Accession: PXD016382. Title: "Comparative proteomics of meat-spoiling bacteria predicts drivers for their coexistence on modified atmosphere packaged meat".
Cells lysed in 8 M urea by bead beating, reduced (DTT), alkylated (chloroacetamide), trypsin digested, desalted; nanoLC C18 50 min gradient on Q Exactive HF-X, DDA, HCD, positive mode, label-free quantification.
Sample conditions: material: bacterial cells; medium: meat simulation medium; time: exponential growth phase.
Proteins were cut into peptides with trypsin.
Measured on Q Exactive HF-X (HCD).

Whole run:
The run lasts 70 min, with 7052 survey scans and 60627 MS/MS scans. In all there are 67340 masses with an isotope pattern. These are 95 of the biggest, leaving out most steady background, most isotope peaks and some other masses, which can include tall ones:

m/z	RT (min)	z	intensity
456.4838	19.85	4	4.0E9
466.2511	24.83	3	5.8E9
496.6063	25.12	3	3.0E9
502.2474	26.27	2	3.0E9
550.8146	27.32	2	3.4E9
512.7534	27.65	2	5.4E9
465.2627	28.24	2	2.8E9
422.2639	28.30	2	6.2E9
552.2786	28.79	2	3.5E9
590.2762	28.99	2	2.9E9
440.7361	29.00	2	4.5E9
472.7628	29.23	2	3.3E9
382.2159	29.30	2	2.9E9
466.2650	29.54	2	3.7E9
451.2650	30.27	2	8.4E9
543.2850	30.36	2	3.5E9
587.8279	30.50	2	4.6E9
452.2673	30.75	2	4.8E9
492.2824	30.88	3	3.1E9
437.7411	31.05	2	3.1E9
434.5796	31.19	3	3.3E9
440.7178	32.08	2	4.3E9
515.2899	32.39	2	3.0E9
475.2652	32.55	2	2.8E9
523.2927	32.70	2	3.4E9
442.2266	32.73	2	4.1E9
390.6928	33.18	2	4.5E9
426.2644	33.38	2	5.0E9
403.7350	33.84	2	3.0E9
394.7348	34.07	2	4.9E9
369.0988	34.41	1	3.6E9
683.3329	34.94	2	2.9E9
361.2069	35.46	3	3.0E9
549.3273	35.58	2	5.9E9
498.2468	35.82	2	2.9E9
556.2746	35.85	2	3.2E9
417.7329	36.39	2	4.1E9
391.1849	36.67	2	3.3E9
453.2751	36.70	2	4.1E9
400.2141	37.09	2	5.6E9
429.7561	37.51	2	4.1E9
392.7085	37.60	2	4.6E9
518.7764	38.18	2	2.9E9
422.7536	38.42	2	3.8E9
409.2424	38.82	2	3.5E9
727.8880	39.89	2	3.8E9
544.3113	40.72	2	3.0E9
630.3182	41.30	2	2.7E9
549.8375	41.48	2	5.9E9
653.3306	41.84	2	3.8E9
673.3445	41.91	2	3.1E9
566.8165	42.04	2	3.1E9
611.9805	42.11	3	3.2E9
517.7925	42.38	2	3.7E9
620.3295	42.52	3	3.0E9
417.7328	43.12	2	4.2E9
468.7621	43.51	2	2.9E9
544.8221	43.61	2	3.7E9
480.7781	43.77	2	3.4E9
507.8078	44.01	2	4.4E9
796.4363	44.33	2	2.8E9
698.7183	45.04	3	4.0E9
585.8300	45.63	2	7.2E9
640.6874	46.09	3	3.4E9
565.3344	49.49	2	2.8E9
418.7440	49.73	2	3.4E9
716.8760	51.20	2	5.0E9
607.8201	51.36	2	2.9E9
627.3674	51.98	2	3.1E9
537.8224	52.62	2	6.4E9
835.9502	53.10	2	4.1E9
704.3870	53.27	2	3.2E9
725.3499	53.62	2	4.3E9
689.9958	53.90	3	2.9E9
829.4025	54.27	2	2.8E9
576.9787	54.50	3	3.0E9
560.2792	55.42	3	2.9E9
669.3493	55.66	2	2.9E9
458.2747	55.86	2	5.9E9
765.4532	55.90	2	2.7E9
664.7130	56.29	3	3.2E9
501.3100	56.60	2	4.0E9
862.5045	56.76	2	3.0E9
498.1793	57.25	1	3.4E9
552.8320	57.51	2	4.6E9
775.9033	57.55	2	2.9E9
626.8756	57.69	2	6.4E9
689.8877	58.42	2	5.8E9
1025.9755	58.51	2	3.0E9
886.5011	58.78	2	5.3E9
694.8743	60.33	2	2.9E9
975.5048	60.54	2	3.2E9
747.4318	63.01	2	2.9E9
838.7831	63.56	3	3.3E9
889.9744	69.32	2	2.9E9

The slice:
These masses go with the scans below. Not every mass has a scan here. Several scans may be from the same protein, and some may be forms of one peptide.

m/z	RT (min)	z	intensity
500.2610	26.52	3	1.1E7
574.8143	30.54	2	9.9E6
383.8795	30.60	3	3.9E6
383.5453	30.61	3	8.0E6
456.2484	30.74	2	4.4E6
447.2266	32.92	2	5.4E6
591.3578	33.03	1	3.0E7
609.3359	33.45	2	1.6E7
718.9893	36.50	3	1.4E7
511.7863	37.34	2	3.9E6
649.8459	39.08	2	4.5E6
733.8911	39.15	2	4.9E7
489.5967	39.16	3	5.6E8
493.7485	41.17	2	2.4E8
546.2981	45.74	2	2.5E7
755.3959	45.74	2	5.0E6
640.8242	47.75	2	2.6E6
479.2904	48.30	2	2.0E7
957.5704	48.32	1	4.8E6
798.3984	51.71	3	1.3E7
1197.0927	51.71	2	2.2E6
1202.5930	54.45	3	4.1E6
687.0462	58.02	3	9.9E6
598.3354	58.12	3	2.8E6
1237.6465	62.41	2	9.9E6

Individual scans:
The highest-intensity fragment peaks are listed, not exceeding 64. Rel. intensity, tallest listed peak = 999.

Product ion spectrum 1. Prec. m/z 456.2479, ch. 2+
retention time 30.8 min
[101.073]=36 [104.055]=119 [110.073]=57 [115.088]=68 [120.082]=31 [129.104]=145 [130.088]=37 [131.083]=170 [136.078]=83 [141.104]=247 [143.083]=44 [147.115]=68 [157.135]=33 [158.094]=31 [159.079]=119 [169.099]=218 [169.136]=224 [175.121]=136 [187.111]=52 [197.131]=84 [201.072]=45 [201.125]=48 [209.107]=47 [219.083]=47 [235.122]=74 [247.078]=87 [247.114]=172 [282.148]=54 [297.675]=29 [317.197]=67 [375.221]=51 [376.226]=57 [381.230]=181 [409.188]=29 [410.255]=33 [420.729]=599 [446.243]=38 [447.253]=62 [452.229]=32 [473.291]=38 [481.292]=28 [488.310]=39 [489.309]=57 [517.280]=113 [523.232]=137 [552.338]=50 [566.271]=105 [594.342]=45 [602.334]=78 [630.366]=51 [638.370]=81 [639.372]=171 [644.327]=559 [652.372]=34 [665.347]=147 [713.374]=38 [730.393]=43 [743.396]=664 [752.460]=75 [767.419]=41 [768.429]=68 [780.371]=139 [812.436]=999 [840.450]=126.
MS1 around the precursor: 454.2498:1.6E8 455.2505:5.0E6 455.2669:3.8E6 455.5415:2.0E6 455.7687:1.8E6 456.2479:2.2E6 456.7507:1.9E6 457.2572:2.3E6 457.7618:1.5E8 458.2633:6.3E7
Suggested sequence: APVGRPSPM
How sure: firm
Protein: Large ribosomal subunit protein uL2 (rplB, A0AB35G078)
What each peak is:
247.114,y2
644.327,y6
743.396,y7
840.450,y8
420.729,y8^2
169.099,b2
481.292,b5
141.104,a2
282.148,PSP internal
410.255,PVGR internal
594.342,PVGRPS internal
104.055,imm. M

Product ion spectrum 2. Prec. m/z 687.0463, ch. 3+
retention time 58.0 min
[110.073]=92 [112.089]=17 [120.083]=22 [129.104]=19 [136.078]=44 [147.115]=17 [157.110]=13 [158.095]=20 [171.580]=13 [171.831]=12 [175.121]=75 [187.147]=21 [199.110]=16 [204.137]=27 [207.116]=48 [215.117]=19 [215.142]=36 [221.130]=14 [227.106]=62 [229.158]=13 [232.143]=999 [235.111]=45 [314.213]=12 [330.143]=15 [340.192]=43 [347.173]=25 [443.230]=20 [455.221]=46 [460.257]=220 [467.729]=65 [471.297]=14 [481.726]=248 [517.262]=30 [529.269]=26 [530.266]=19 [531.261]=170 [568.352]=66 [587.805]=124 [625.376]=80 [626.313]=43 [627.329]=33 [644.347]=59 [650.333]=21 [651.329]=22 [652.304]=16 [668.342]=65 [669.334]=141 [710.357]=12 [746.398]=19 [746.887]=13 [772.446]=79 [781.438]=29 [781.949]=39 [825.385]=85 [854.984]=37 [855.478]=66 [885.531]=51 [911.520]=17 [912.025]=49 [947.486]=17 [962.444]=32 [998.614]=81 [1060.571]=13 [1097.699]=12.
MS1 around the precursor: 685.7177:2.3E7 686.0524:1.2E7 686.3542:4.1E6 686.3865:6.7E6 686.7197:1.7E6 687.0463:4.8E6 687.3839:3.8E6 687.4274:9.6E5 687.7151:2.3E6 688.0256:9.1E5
Suggested sequence: [Gln->pyro-Glu]-QREEALDHVLLFGPPGLGK
How sure: firm
Protein: Holliday junction branch migration complex subunit RuvB (ruvB, A0ABM9V2D2)
What each peak is:
147.115,y1
204.137,y2
471.297,y5
568.352,y6
625.376,y7
772.446,y8
885.531,y9
998.614,y10
710.357,b6
825.385,b7
962.444,b8
481.726,b8^2
531.261,b9^2
587.805,b10^2
644.347,b11^2
746.398,b13^2
129.104,y1-H2O
110.073,imm. H
112.089,imm. R-NH3
120.083,imm. F

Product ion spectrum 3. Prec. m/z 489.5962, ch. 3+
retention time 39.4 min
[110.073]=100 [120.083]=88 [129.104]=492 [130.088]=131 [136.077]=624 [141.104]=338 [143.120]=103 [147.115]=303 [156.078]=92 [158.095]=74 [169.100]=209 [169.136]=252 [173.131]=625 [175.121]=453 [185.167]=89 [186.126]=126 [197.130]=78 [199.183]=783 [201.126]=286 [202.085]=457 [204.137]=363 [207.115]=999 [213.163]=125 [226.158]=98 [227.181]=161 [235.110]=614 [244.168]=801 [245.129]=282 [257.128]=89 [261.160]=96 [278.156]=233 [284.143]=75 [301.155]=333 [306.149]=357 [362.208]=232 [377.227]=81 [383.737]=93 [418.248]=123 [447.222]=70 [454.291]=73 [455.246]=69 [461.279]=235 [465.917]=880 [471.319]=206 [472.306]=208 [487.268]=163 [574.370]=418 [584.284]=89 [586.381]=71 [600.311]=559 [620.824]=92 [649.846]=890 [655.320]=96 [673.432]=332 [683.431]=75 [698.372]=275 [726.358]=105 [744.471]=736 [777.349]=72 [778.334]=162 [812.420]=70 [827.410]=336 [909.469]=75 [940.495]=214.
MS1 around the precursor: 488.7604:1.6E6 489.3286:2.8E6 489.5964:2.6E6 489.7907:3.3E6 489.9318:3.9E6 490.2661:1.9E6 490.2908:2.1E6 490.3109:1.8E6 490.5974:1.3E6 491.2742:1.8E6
Suggested sequence: APVGRPSPMSPWGK
How sure: good
Protein: Large ribosomal subunit protein uL2 (rplB, A0AB35G078)
What each peak is:
147.115,y1
204.137,y2
487.268,y4
600.311,y11^2
649.846,y12^2
698.372,y13^2
465.917,y13^3
169.100,b2
129.104,y1-H2O
130.088,y1-NH3
186.126,y2-H2O
141.104,a2
Probable co-eluting peptide: LISNVITAAHNEGK (3+), giving y4 447.222, y5 584.284, y6 655.320, y7 726.358, y8 827.410, y9 940.495

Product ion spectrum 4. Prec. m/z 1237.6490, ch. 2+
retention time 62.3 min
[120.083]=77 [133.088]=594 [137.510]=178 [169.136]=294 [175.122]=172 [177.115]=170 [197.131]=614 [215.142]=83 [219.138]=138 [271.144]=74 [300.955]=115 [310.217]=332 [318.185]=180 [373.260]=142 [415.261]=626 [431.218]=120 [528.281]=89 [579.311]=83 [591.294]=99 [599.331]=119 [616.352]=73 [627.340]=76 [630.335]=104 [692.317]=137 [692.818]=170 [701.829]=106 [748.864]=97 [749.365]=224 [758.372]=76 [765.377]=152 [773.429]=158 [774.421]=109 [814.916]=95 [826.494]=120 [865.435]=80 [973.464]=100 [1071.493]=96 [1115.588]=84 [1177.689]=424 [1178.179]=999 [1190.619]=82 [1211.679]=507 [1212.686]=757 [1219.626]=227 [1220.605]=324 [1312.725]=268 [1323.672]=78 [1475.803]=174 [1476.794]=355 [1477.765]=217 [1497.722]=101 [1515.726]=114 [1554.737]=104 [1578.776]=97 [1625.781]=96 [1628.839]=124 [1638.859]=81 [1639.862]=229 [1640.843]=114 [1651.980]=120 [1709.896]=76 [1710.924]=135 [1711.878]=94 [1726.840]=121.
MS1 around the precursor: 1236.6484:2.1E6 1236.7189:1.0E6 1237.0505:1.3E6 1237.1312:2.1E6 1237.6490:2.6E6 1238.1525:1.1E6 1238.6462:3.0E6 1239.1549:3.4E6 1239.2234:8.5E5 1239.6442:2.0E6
Suggested sequence: FGIINAM[Oxidation]AYYTPEELQEIVVR via the M+2 peak
How sure: good
Protein: Holliday junction branch migration complex subunit RuvB (ruvB, A0ABM9V2D2)
What each peak is:
175.122,y1
373.260,y3
1211.679,y10
1312.725,y11
1475.803,y12
1638.859,y13
1709.896,y14
318.185,b3
616.352,b6
599.331,b6-NH3
120.083,imm. F
1212.686,y10 iso1
1476.794,y12 iso1
1639.862,y13 iso1

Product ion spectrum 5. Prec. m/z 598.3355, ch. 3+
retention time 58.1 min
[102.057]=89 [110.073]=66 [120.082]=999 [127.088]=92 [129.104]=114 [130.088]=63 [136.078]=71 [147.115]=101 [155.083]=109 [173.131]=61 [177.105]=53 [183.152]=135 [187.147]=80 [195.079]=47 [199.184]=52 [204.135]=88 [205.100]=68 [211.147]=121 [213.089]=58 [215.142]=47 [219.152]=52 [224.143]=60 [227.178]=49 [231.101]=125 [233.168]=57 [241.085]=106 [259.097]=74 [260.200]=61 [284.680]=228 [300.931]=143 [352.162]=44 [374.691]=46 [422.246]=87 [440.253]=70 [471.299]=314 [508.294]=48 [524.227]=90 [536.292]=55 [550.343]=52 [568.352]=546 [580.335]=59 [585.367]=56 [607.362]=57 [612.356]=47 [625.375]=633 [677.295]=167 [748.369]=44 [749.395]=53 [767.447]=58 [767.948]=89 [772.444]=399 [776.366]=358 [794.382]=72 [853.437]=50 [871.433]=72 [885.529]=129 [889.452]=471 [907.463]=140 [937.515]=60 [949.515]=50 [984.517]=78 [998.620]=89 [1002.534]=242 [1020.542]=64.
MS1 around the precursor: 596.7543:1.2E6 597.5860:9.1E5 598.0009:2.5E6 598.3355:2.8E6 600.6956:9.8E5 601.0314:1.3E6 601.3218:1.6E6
Suggested sequence: EEALDHVLLFGPPGLGK via the M+1 peak
How sure: firm
Protein: Holliday junction branch migration complex subunit RuvB (ruvB, A0ABM9V2D2)
What each peak is:
147.115,y1
204.135,y2
471.299,y5
568.352,y6
284.680,y6^2
625.375,y7
772.444,y8
885.529,y9
998.620,y10
767.447,y15^2
259.097,b2
794.382,b7
907.463,b8
1020.542,b9
129.104,y1-H2O
130.088,y1-NH3
241.085,b2-H2O
677.295,b6-H2O
776.366,b7-H2O
889.452,b8-H2O
1002.534,b9-H2O
102.057,a1
231.101,a2
127.088,GP-CO internal
155.083,GP internal
177.105,FG-CO internal
199.184,LL-CO internal
205.100,FG internal
227.178,LL internal
422.246,PPGLG internal
110.073,imm. H
120.082,imm. F
767.948,y15^2 iso1

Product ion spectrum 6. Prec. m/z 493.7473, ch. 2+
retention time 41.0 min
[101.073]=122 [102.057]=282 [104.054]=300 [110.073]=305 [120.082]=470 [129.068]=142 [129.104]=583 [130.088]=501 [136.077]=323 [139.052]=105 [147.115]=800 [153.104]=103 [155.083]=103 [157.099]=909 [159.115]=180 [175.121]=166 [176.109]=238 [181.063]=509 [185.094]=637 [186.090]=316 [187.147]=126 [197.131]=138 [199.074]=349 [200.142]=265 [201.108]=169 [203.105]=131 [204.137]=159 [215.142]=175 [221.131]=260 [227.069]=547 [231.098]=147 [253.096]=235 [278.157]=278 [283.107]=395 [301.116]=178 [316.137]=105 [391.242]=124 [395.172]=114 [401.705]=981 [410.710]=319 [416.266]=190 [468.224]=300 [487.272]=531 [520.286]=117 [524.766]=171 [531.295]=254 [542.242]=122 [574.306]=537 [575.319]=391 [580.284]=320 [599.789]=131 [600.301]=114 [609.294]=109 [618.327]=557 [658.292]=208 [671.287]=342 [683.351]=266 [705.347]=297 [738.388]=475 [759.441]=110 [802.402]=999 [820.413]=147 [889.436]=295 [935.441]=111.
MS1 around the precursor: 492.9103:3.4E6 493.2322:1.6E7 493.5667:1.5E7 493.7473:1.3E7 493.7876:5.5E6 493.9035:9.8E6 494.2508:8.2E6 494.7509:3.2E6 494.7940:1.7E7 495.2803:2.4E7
Compared with scan 3, this peptide measures about 480.29 Da lighter. Recurring here: scan 3's y1, y2 and y4.
Suggested sequence: PSPMSPWGK
How sure: firm
Protein: Large ribosomal subunit protein uL2 (rplB, A0AB35G078)
What each peak is:
147.115,y1
204.137,y2
487.272,y4
574.306,y5
705.347,y6
802.402,y7
401.705,y7^2
889.436,y8
185.094,b2
129.104,y1-H2O
130.088,y1-NH3
157.099,a2
316.137,SPM internal
104.054,imm. M

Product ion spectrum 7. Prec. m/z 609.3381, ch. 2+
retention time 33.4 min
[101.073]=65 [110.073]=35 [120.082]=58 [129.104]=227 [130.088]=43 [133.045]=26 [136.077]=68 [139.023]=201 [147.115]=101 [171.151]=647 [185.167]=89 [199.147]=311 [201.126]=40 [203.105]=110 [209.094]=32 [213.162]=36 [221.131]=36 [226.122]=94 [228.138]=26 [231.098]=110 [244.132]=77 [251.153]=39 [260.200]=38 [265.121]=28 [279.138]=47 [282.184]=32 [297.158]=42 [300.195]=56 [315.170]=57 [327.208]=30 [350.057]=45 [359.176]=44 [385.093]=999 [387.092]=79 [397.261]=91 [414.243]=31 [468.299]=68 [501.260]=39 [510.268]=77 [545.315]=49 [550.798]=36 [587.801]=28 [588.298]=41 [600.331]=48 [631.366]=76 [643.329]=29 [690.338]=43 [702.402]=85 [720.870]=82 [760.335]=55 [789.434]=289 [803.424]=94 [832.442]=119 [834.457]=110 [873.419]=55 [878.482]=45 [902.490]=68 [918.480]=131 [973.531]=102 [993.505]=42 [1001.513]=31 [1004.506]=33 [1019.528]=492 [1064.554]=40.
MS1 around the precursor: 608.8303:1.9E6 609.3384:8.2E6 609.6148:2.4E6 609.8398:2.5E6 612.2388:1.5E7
Suggested sequence: VVTESAYAHLK
How sure: firm
Protein: Holliday junction branch migration complex subunit RuvB (ruvB, A0ABM9V2D2)
What each peak is:
147.115,y1
260.200,y2
397.261,y3
468.299,y4
631.366,y5
702.402,y6
789.434,y7
918.480,y8
1019.528,y9
510.268,y9^2
199.147,b2
300.195,b3
129.104,y1-H2O
130.088,y1-NH3
1001.513,y9-H2O
501.260,y9-H2O^2
550.798,y10-H2O^2
282.184,b3-H2O
171.151,a2
600.331,parent-H2O^2
201.126,VT internal
203.105,TE-CO internal
231.098,TE internal
251.153,HL internal
110.073,imm. H
136.077,imm. Y

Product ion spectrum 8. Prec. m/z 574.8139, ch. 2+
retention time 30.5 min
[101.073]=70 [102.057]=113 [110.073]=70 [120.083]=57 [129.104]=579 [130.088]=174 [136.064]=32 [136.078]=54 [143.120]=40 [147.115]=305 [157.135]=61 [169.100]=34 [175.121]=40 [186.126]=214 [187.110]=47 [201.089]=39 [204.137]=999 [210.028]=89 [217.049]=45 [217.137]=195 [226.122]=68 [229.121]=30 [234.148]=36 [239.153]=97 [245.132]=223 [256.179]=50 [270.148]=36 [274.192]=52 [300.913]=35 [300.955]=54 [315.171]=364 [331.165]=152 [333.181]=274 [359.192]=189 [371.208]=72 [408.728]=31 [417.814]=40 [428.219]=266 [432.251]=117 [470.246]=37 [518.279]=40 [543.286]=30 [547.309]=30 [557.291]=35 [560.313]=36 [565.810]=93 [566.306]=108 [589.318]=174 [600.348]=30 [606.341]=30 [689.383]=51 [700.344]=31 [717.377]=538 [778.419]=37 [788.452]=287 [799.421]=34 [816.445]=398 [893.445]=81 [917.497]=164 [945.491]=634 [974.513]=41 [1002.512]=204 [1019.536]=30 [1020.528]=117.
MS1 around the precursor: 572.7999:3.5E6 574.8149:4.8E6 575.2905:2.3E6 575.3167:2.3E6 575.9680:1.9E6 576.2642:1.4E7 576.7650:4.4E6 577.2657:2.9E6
Suggested sequence: VRDFAQVEGK
How sure: firm
Protein: Holliday junction branch migration complex subunit RuvB (ruvB, A0ABM9V2D2)
What each peak is:
147.115,y1
204.137,y2
333.181,y3
432.251,y4
560.313,y5
778.419,y7
893.445,y8
256.179,b2
371.208,b3
518.279,b4
589.318,b5
717.377,b6
359.192,b6^2
816.445,b7
408.728,b7^2
945.491,b8
1002.512,b9
129.104,y1-H2O
130.088,y1-NH3
186.126,y2-H2O
187.110,y2-NH3
315.171,y3-H2O
543.286,y5-NH3
239.153,b2-NH3
700.344,b6-NH3
799.421,b7-NH3
689.383,a6
788.452,a7
917.497,a8
974.513,a9
565.810,parent-H2O^2
566.306,parent-NH3^2
229.121,VE internal
428.219,AQVE internal
101.073,imm. Q
102.057,imm. E
120.083,imm. F

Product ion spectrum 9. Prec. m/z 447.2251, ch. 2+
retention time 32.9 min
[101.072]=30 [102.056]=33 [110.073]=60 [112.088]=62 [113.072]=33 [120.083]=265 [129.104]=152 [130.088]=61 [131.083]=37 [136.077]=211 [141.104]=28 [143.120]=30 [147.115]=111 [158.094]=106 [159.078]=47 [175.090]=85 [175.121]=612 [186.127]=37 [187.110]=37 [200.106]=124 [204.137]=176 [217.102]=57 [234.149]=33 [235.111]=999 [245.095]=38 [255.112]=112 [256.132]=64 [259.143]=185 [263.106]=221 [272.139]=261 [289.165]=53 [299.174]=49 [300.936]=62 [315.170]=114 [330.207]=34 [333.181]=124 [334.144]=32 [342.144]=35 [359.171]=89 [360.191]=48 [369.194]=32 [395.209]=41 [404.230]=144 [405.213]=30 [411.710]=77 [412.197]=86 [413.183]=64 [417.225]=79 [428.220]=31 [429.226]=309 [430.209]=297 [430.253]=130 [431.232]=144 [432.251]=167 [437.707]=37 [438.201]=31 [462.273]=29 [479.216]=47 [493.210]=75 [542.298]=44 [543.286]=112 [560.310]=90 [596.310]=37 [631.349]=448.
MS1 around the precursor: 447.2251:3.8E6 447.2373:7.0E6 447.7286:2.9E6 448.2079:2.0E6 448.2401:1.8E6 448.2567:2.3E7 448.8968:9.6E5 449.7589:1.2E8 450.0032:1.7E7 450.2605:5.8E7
Against scan 8, this peptide measures about 255.18 Da lighter. Recurring here: scan 8's y1, y2, y3, y4 and y5. Moved by the same mass: that scan's b4 to 263.106 (b2 here), b5 to 334.144 (b3 here).
Suggested sequence: DFAQVEGK
How sure: good
Protein: Holliday junction branch migration complex subunit RuvB (ruvB, A0ABM9V2D2)
What each peak is:
147.115,y1
204.137,y2
333.181,y3
432.251,y4
560.310,y5
631.349,y6
263.106,b2
334.144,b3
129.104,y1-H2O
130.088,y1-NH3
186.127,y2-H2O
187.110,y2-NH3
315.170,y3-H2O
542.298,y5-H2O
543.286,y5-NH3
245.095,b2-H2O
235.111,a2
200.106,AQ internal
299.174,AQV internal
428.220,AQVE internal
101.072,imm. Q
102.056,imm. E
120.083,imm. F

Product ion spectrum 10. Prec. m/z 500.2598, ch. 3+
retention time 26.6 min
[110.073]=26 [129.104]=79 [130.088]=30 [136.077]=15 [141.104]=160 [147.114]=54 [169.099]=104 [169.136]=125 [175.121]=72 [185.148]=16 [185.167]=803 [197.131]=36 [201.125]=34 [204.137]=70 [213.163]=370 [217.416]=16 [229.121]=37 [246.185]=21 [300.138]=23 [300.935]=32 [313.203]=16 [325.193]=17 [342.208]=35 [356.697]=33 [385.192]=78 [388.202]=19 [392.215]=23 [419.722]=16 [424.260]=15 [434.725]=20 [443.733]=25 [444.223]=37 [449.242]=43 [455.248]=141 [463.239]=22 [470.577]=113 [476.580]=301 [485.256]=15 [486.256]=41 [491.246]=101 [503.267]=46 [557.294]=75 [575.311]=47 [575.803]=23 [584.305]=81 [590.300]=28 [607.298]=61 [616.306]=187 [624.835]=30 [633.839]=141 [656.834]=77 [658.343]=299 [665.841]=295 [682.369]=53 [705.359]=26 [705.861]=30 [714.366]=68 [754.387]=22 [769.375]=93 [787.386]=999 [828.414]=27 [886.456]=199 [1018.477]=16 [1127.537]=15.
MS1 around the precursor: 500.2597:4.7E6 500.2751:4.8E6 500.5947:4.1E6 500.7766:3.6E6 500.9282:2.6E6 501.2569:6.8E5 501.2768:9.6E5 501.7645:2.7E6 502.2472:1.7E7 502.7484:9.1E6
Relative to scan 3, the neutral mass is about 31.99 Da heavier. The peaks in common include scan 3's b2, y1 and y2. Moved by the same mass, divided by the ion's charge: scan 3's y11^2 to 616.306, y12^2 to 665.841, y13^2 to 714.366, y13^3 to 476.580.
Suggested sequence: APVGRPSPM[Oxidation]SPW[Oxidation]GK
How sure: fair
Protein: Large ribosomal subunit protein uL2 (rplB, A0AB35G078), if the peptide is right
What each peak is:
147.114,y1
204.137,y2
503.267,y4
590.300,y5
1018.477,y9
616.306,y11^2
665.841,y12^2
714.366,y13^2
476.580,y13^3
169.099,b2
325.193,b4
129.104,y1-H2O
130.088,y1-NH3
388.202,y3-H2O
485.256,y4-H2O
584.305,y11-CH4SO^2
607.298,y11-H2O^2
633.839,y12-CH4SO^2
656.834,y12-H2O^2
682.369,y13-CH4SO^2
705.359,y13-H2O^2
705.861,y13-NH3^2
141.104,a2
313.203,VGR internal

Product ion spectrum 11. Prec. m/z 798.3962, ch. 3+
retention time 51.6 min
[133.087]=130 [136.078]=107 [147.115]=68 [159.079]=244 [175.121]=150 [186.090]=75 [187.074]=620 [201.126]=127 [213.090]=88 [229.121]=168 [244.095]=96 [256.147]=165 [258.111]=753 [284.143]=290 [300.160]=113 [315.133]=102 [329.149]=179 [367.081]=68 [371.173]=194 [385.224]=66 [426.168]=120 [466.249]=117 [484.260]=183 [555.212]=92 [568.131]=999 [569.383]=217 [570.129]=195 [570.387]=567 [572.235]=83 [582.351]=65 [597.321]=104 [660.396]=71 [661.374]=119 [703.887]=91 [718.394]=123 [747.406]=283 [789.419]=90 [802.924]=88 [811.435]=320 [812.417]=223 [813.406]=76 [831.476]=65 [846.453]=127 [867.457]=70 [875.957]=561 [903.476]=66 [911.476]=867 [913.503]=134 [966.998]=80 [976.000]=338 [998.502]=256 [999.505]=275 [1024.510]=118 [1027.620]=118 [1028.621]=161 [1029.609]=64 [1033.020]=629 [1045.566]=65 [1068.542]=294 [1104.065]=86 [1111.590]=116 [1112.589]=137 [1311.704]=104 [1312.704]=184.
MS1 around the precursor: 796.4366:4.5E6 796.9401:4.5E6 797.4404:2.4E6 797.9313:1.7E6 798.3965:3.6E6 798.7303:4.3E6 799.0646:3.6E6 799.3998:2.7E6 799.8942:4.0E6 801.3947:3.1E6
Suggested sequence: DAAANEAEQSNEFSLRPQFLR
How sure: firm
Protein: Holliday junction branch migration complex subunit RuvB (ruvB, A0ABM9V2D2)
What each peak is:
175.121,y1
660.396,y5
703.887,y11^2
747.406,y12^2
811.435,y13^2
875.957,y14^2
911.476,y15^2
976.000,y16^2
1033.020,y17^2
1068.542,y18^2
1104.065,y19^2
187.074,b2
258.111,b3
329.149,b4
572.235,b6
802.924,y13-NH3^2
966.998,y16-H2O^2
1024.510,y17-NH3^2
426.168,b5-NH3
555.212,b6-NH3
159.079,a2
186.090,AN internal
201.126,SL internal
244.095,NE internal
315.133,ANE internal

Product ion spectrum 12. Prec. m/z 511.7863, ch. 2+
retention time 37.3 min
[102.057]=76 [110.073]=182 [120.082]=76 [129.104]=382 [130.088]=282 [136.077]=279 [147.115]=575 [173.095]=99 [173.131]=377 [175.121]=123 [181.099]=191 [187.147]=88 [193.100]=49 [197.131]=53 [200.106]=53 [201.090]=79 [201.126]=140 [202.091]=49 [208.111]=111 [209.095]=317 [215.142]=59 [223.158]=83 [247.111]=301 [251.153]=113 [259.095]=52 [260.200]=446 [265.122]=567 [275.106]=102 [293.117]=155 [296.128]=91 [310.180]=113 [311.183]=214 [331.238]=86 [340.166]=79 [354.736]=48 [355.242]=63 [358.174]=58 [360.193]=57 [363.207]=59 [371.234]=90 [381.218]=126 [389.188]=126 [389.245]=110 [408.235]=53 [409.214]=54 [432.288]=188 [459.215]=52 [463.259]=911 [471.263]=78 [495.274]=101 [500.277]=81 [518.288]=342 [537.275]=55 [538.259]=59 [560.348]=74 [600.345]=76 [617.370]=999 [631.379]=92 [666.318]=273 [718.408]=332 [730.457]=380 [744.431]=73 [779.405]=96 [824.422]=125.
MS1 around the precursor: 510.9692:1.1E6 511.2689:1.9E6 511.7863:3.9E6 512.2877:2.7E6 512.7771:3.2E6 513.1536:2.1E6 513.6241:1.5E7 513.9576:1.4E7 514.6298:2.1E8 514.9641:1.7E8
Suggested sequence: EYIGQTALK
How sure: firm
Protein: Holliday junction branch migration complex subunit RuvB (ruvB, A0ABM9V2D2)
What each peak is:
147.115,y1
260.200,y2
331.238,y3
432.288,y4
560.348,y5
617.370,y6
730.457,y7
293.117,b2
129.104,y1-H2O
130.088,y1-NH3
600.345,y6-NH3
275.106,b2-H2O
102.057,a1
265.122,a2
358.174,GQTA internal
136.077,imm. Y

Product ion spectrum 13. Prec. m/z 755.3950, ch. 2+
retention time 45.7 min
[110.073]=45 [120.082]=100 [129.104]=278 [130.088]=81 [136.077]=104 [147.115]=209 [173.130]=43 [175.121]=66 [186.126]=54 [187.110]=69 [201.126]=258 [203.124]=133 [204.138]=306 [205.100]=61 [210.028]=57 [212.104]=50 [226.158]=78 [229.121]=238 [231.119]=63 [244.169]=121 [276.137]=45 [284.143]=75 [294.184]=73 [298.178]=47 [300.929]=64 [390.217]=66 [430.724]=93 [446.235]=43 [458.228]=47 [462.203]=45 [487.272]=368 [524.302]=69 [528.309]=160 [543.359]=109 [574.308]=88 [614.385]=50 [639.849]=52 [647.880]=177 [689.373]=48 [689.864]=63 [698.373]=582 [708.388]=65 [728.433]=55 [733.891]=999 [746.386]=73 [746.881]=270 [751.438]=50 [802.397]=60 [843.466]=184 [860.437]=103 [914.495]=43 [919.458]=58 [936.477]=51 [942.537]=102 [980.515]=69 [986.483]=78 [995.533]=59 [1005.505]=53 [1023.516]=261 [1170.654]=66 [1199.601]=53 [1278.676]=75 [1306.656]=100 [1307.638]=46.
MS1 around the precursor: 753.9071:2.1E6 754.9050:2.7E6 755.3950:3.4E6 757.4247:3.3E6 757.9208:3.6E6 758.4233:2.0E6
Compared with scan 3, this peptide measures about 43.01 Da heavier. Recurring here: scan 3's y1, y2, y4 and y13^2. Moved by the same mass: that scan's b2 to 212.104.
Suggested sequence: [Carbamyl]-APVGRPSPMSPWGK
How sure: good
Protein: Large ribosomal subunit protein uL2 (rplB, A0AB35G078)
What each peak is:
147.115,y1
204.138,y2
390.217,y3
487.272,y4
574.308,y5
802.397,y7
986.483,y9
1199.601,y11
698.373,y13^2
212.104,b2
524.302,b5
708.388,b7
936.477,b9
1023.516,b10
1306.656,b12
129.104,y1-H2O
130.088,y1-NH3
186.126,y2-H2O
187.110,y2-NH3
689.373,y13-H2O^2
689.864,y13-NH3^2
919.458,b9-NH3
1005.505,b10-H2O
746.386,parent-H2O^2
746.881,parent-NH3^2

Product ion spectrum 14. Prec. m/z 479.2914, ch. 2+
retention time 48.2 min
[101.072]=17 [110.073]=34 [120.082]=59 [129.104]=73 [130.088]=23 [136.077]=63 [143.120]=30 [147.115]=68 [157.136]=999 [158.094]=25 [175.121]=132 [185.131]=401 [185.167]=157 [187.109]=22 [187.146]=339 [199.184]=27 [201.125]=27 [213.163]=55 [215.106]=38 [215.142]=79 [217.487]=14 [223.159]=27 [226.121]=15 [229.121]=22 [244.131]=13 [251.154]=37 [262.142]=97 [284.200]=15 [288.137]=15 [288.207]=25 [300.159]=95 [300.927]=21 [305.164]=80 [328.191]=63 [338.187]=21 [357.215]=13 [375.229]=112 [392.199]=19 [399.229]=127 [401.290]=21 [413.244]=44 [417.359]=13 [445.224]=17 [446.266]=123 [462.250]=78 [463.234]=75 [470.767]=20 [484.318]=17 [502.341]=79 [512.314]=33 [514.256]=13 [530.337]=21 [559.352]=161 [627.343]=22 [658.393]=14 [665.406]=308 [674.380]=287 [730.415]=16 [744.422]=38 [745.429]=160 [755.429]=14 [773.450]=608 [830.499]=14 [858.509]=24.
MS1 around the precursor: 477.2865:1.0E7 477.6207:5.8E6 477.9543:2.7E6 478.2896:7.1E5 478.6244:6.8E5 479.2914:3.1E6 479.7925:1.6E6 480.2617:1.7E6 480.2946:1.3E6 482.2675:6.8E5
Suggested sequence: AIVDIALDK
How sure: firm
Protein: Holliday junction branch migration complex subunit RuvB (ruvB, A0ABM9V2D2)
What each peak is:
147.115,y1
262.142,y2
375.229,y3
446.266,y4
559.352,y5
674.380,y6
773.450,y7
185.131,b2
284.200,b3
399.229,b4
512.314,b5
129.104,y1-H2O
130.088,y1-NH3
244.131,y2-H2O
357.215,y3-H2O
157.136,a2
484.318,a5
185.167,IV-CO internal
187.109,VD-CO internal
201.125,DI-CO internal
213.163,IV internal
215.106,VD internal
229.121,DI internal
300.159,DIA internal
328.191,IVD internal
413.244,DIAL internal

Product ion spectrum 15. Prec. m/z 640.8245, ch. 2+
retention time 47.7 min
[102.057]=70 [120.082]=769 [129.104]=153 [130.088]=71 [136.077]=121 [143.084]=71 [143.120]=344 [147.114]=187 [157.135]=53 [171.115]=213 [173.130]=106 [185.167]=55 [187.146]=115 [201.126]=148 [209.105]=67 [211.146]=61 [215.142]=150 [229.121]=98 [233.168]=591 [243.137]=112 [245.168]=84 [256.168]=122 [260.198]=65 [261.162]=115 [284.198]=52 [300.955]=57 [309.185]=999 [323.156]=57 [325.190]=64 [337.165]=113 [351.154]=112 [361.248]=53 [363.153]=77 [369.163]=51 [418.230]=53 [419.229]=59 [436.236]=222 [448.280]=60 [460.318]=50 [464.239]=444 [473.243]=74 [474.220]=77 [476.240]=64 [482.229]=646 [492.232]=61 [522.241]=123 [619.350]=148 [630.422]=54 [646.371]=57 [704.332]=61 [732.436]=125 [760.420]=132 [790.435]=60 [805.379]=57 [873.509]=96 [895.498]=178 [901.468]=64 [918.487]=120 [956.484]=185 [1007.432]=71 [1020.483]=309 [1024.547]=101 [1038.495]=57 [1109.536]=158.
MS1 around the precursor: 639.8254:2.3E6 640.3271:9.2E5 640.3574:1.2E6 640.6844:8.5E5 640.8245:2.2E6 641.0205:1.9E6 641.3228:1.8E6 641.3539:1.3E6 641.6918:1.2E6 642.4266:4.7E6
Suggested sequence: FLGTM[Oxidation]IEYYK
How sure: firm
Protein: Holliday junction branch migration complex subunit RuvB (ruvB, A0ABM9V2D2)
What each peak is:
147.114,y1
473.243,y3
482.229,y7^2
1020.483,y8
261.162,b2
419.229,b4
129.104,y1-H2O
130.088,y1-NH3
956.484,y8-CH4SO
233.168,a2
102.057,imm. E
120.082,imm. F
136.077,imm. Y

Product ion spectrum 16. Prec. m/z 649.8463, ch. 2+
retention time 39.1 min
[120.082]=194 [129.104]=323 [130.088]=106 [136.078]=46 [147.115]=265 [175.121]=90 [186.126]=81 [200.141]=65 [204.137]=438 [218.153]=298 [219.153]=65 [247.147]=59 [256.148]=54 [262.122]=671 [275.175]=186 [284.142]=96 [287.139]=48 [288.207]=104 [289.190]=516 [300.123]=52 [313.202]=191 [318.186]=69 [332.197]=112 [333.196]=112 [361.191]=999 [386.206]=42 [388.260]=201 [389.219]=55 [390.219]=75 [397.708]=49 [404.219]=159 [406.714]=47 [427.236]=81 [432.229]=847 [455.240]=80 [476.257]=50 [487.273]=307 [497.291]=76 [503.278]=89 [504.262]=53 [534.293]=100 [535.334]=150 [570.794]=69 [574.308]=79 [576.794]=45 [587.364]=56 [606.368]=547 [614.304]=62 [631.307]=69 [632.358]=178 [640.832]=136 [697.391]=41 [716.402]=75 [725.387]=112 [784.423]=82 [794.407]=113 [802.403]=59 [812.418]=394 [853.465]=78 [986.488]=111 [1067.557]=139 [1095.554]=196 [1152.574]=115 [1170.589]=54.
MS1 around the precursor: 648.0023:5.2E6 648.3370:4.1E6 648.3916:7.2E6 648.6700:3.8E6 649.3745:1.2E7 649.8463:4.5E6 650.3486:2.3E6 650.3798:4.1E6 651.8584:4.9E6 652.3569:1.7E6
Against scan 3, this peptide measures about 168.09 Da lighter. Shared peaks include that scan's y1, y2 and y4.
Suggested sequence: VGRPSPMSPWGK
How sure: firm
Protein: Large ribosomal subunit protein uL2 (rplB, A0AB35G078)
What each peak is:
147.115,y1
204.137,y2
390.219,y3
487.273,y4
574.308,y5
802.403,y7
986.488,y9
313.202,b3
497.291,b5
725.387,b7
812.418,b8
406.714,b8^2
455.240,b9^2
1095.554,b10
1152.574,b11
576.794,b11^2
130.088,y1-NH3
186.126,y2-H2O
794.407,b8-H2O
397.708,b8-H2O^2
129.104,a2
697.391,a7
784.423,a8
1067.557,a10

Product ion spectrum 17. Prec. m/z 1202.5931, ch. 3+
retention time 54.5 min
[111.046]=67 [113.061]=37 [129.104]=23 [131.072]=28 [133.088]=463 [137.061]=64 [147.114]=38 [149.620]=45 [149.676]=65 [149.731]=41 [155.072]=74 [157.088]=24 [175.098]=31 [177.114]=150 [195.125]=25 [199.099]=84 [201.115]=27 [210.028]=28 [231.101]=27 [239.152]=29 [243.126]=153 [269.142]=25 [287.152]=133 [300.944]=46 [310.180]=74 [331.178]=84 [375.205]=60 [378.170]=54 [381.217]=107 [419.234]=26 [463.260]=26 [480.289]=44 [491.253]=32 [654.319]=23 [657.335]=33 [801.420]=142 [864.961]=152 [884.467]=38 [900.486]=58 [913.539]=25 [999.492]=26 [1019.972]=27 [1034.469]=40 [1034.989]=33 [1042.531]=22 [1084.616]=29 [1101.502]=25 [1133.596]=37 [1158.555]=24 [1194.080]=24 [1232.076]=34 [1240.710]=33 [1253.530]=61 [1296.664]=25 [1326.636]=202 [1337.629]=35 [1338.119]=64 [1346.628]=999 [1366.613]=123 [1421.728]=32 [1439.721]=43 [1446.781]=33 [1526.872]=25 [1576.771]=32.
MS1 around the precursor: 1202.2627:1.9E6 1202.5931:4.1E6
Suggested sequence: unknown

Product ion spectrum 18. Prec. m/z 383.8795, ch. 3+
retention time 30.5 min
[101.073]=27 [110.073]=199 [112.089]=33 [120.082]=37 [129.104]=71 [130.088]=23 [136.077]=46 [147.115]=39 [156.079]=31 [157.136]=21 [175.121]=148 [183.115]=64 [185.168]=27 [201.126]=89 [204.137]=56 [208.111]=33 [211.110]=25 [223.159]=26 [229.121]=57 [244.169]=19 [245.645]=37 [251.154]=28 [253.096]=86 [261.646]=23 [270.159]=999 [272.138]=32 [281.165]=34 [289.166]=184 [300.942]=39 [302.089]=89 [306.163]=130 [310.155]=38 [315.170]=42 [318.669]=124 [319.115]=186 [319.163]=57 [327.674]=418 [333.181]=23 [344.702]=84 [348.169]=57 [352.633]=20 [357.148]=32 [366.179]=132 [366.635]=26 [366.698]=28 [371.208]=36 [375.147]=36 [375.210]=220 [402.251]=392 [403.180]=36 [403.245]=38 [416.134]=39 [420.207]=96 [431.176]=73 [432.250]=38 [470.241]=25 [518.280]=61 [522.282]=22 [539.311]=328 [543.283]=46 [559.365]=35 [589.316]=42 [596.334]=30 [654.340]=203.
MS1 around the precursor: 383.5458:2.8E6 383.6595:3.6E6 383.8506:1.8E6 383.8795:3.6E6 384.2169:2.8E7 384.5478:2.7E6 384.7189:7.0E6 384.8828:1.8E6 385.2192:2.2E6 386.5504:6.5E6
Suggested sequence: VRDFAQVEGK via the M+1 peak
How sure: good
Protein: Holliday junction branch migration complex subunit RuvB (ruvB, A0ABM9V2D2)
What each peak is:
147.115,y1
204.137,y2
333.181,y3
432.250,y4
371.208,b3
518.280,b4
589.316,b5
129.104,y1-H2O
130.088,y1-NH3
315.170,y3-H2O
543.283,y5-NH3
101.073,imm. Q
112.089,imm. R-NH3
120.082,imm. F

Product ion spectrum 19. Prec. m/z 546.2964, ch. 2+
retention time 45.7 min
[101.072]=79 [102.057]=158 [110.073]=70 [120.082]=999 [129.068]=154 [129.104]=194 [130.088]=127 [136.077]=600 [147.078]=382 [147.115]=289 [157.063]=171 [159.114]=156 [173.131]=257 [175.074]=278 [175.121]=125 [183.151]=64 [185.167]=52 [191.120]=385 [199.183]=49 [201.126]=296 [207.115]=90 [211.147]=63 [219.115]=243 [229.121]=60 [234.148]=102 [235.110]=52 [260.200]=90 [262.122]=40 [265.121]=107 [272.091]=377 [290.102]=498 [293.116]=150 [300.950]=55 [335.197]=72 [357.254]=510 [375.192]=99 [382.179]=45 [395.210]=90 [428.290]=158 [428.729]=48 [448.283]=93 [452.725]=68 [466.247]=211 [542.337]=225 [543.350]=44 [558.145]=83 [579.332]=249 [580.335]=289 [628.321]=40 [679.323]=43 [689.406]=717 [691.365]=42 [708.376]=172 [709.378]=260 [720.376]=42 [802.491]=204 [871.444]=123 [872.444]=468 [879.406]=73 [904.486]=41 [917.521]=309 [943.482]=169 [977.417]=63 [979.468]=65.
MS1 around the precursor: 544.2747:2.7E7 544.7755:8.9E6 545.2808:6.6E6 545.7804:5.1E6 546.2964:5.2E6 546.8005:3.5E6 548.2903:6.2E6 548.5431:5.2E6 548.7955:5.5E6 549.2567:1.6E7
Suggested sequence: SSDIFNAPIK
How sure: firm
Protein: Holliday junction branch migration complex subunit RuvB (ruvB, A0ABM9V2D2)
What each peak is:
147.115,y1
260.200,y2
357.254,y3
428.290,y4
542.337,y5
689.406,y6
802.491,y7
917.521,y8
175.074,b2
290.102,b3
129.104,y1-H2O
130.088,y1-NH3
157.063,b2-H2O
272.091,b3-H2O
147.078,a2
183.151,PI-CO internal
201.126,DI-CO internal
211.147,PI internal
229.121,DI internal
262.122,FN internal
120.082,imm. F
Probable co-eluting peptide: FAYEIAGYR (2+), giving y1 175.121, b2 219.115, b3 382.179, y3 395.210, y4 466.247, y5 579.332, y6 708.376, y7 871.444

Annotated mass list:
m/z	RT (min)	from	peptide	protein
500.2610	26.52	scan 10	APVGRPSPM[Oxidation]SPW[Oxidation]GK (uncertain)	rplB, if the peptide is right
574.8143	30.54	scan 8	VRDFAQVEGK	ruvB
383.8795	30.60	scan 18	VRDFAQVEGK via the M+1 peak	ruvB
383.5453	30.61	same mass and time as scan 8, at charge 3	VRDFAQVEGK	ruvB
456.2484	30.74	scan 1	APVGRPSPM	rplB
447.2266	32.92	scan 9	DFAQVEGK	ruvB
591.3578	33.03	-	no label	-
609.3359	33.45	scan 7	VVTESAYAHLK	ruvB
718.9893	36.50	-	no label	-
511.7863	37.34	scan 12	EYIGQTALK	ruvB
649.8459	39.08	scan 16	VGRPSPMSPWGK	rplB
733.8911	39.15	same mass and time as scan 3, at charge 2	APVGRPSPMSPWGK	rplB
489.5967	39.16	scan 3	APVGRPSPMSPWGK	rplB
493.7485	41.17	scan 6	PSPMSPWGK	rplB
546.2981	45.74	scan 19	SSDIFNAPIK	ruvB
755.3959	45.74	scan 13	[Carbamyl]-APVGRPSPMSPWGK	rplB
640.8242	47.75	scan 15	FLGTM[Oxidation]IEYYK	ruvB
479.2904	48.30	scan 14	AIVDIALDK	ruvB
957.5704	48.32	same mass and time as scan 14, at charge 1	AIVDIALDK	ruvB
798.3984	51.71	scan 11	DAAANEAEQSNEFSLRPQFLR	ruvB
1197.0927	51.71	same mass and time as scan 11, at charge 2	DAAANEAEQSNEFSLRPQFLR	ruvB
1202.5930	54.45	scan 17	no label	-
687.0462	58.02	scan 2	[Gln->pyro-Glu]-QREEALDHVLLFGPPGLGK	ruvB
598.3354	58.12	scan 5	EEALDHVLLFGPPGLGK via the M+1 peak	ruvB
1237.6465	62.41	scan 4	FGIINAM[Oxidation]AYYTPEELQEIVVR via the M+2 peak	ruvB

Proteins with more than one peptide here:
- Scans 1, 3, 6, 13 and 16: 4 peptides of Large ribosomal subunit protein uL2 (rplB, A0AB35G078). These scans cover residues 239-252 of its 277 residues. Scan 10 may belong here too.
- Scans 2, 4, 5, 7, 8, 9, 11, 12, 14, 15, 18 and 19: 11 peptides of Holliday junction branch migration complex subunit RuvB (ruvB, A0ABM9V2D2). These scans cover residues 25-54, 66-84, 191-221, 246-255, 261-269, 284-293 and 335-345 of its 352 residues.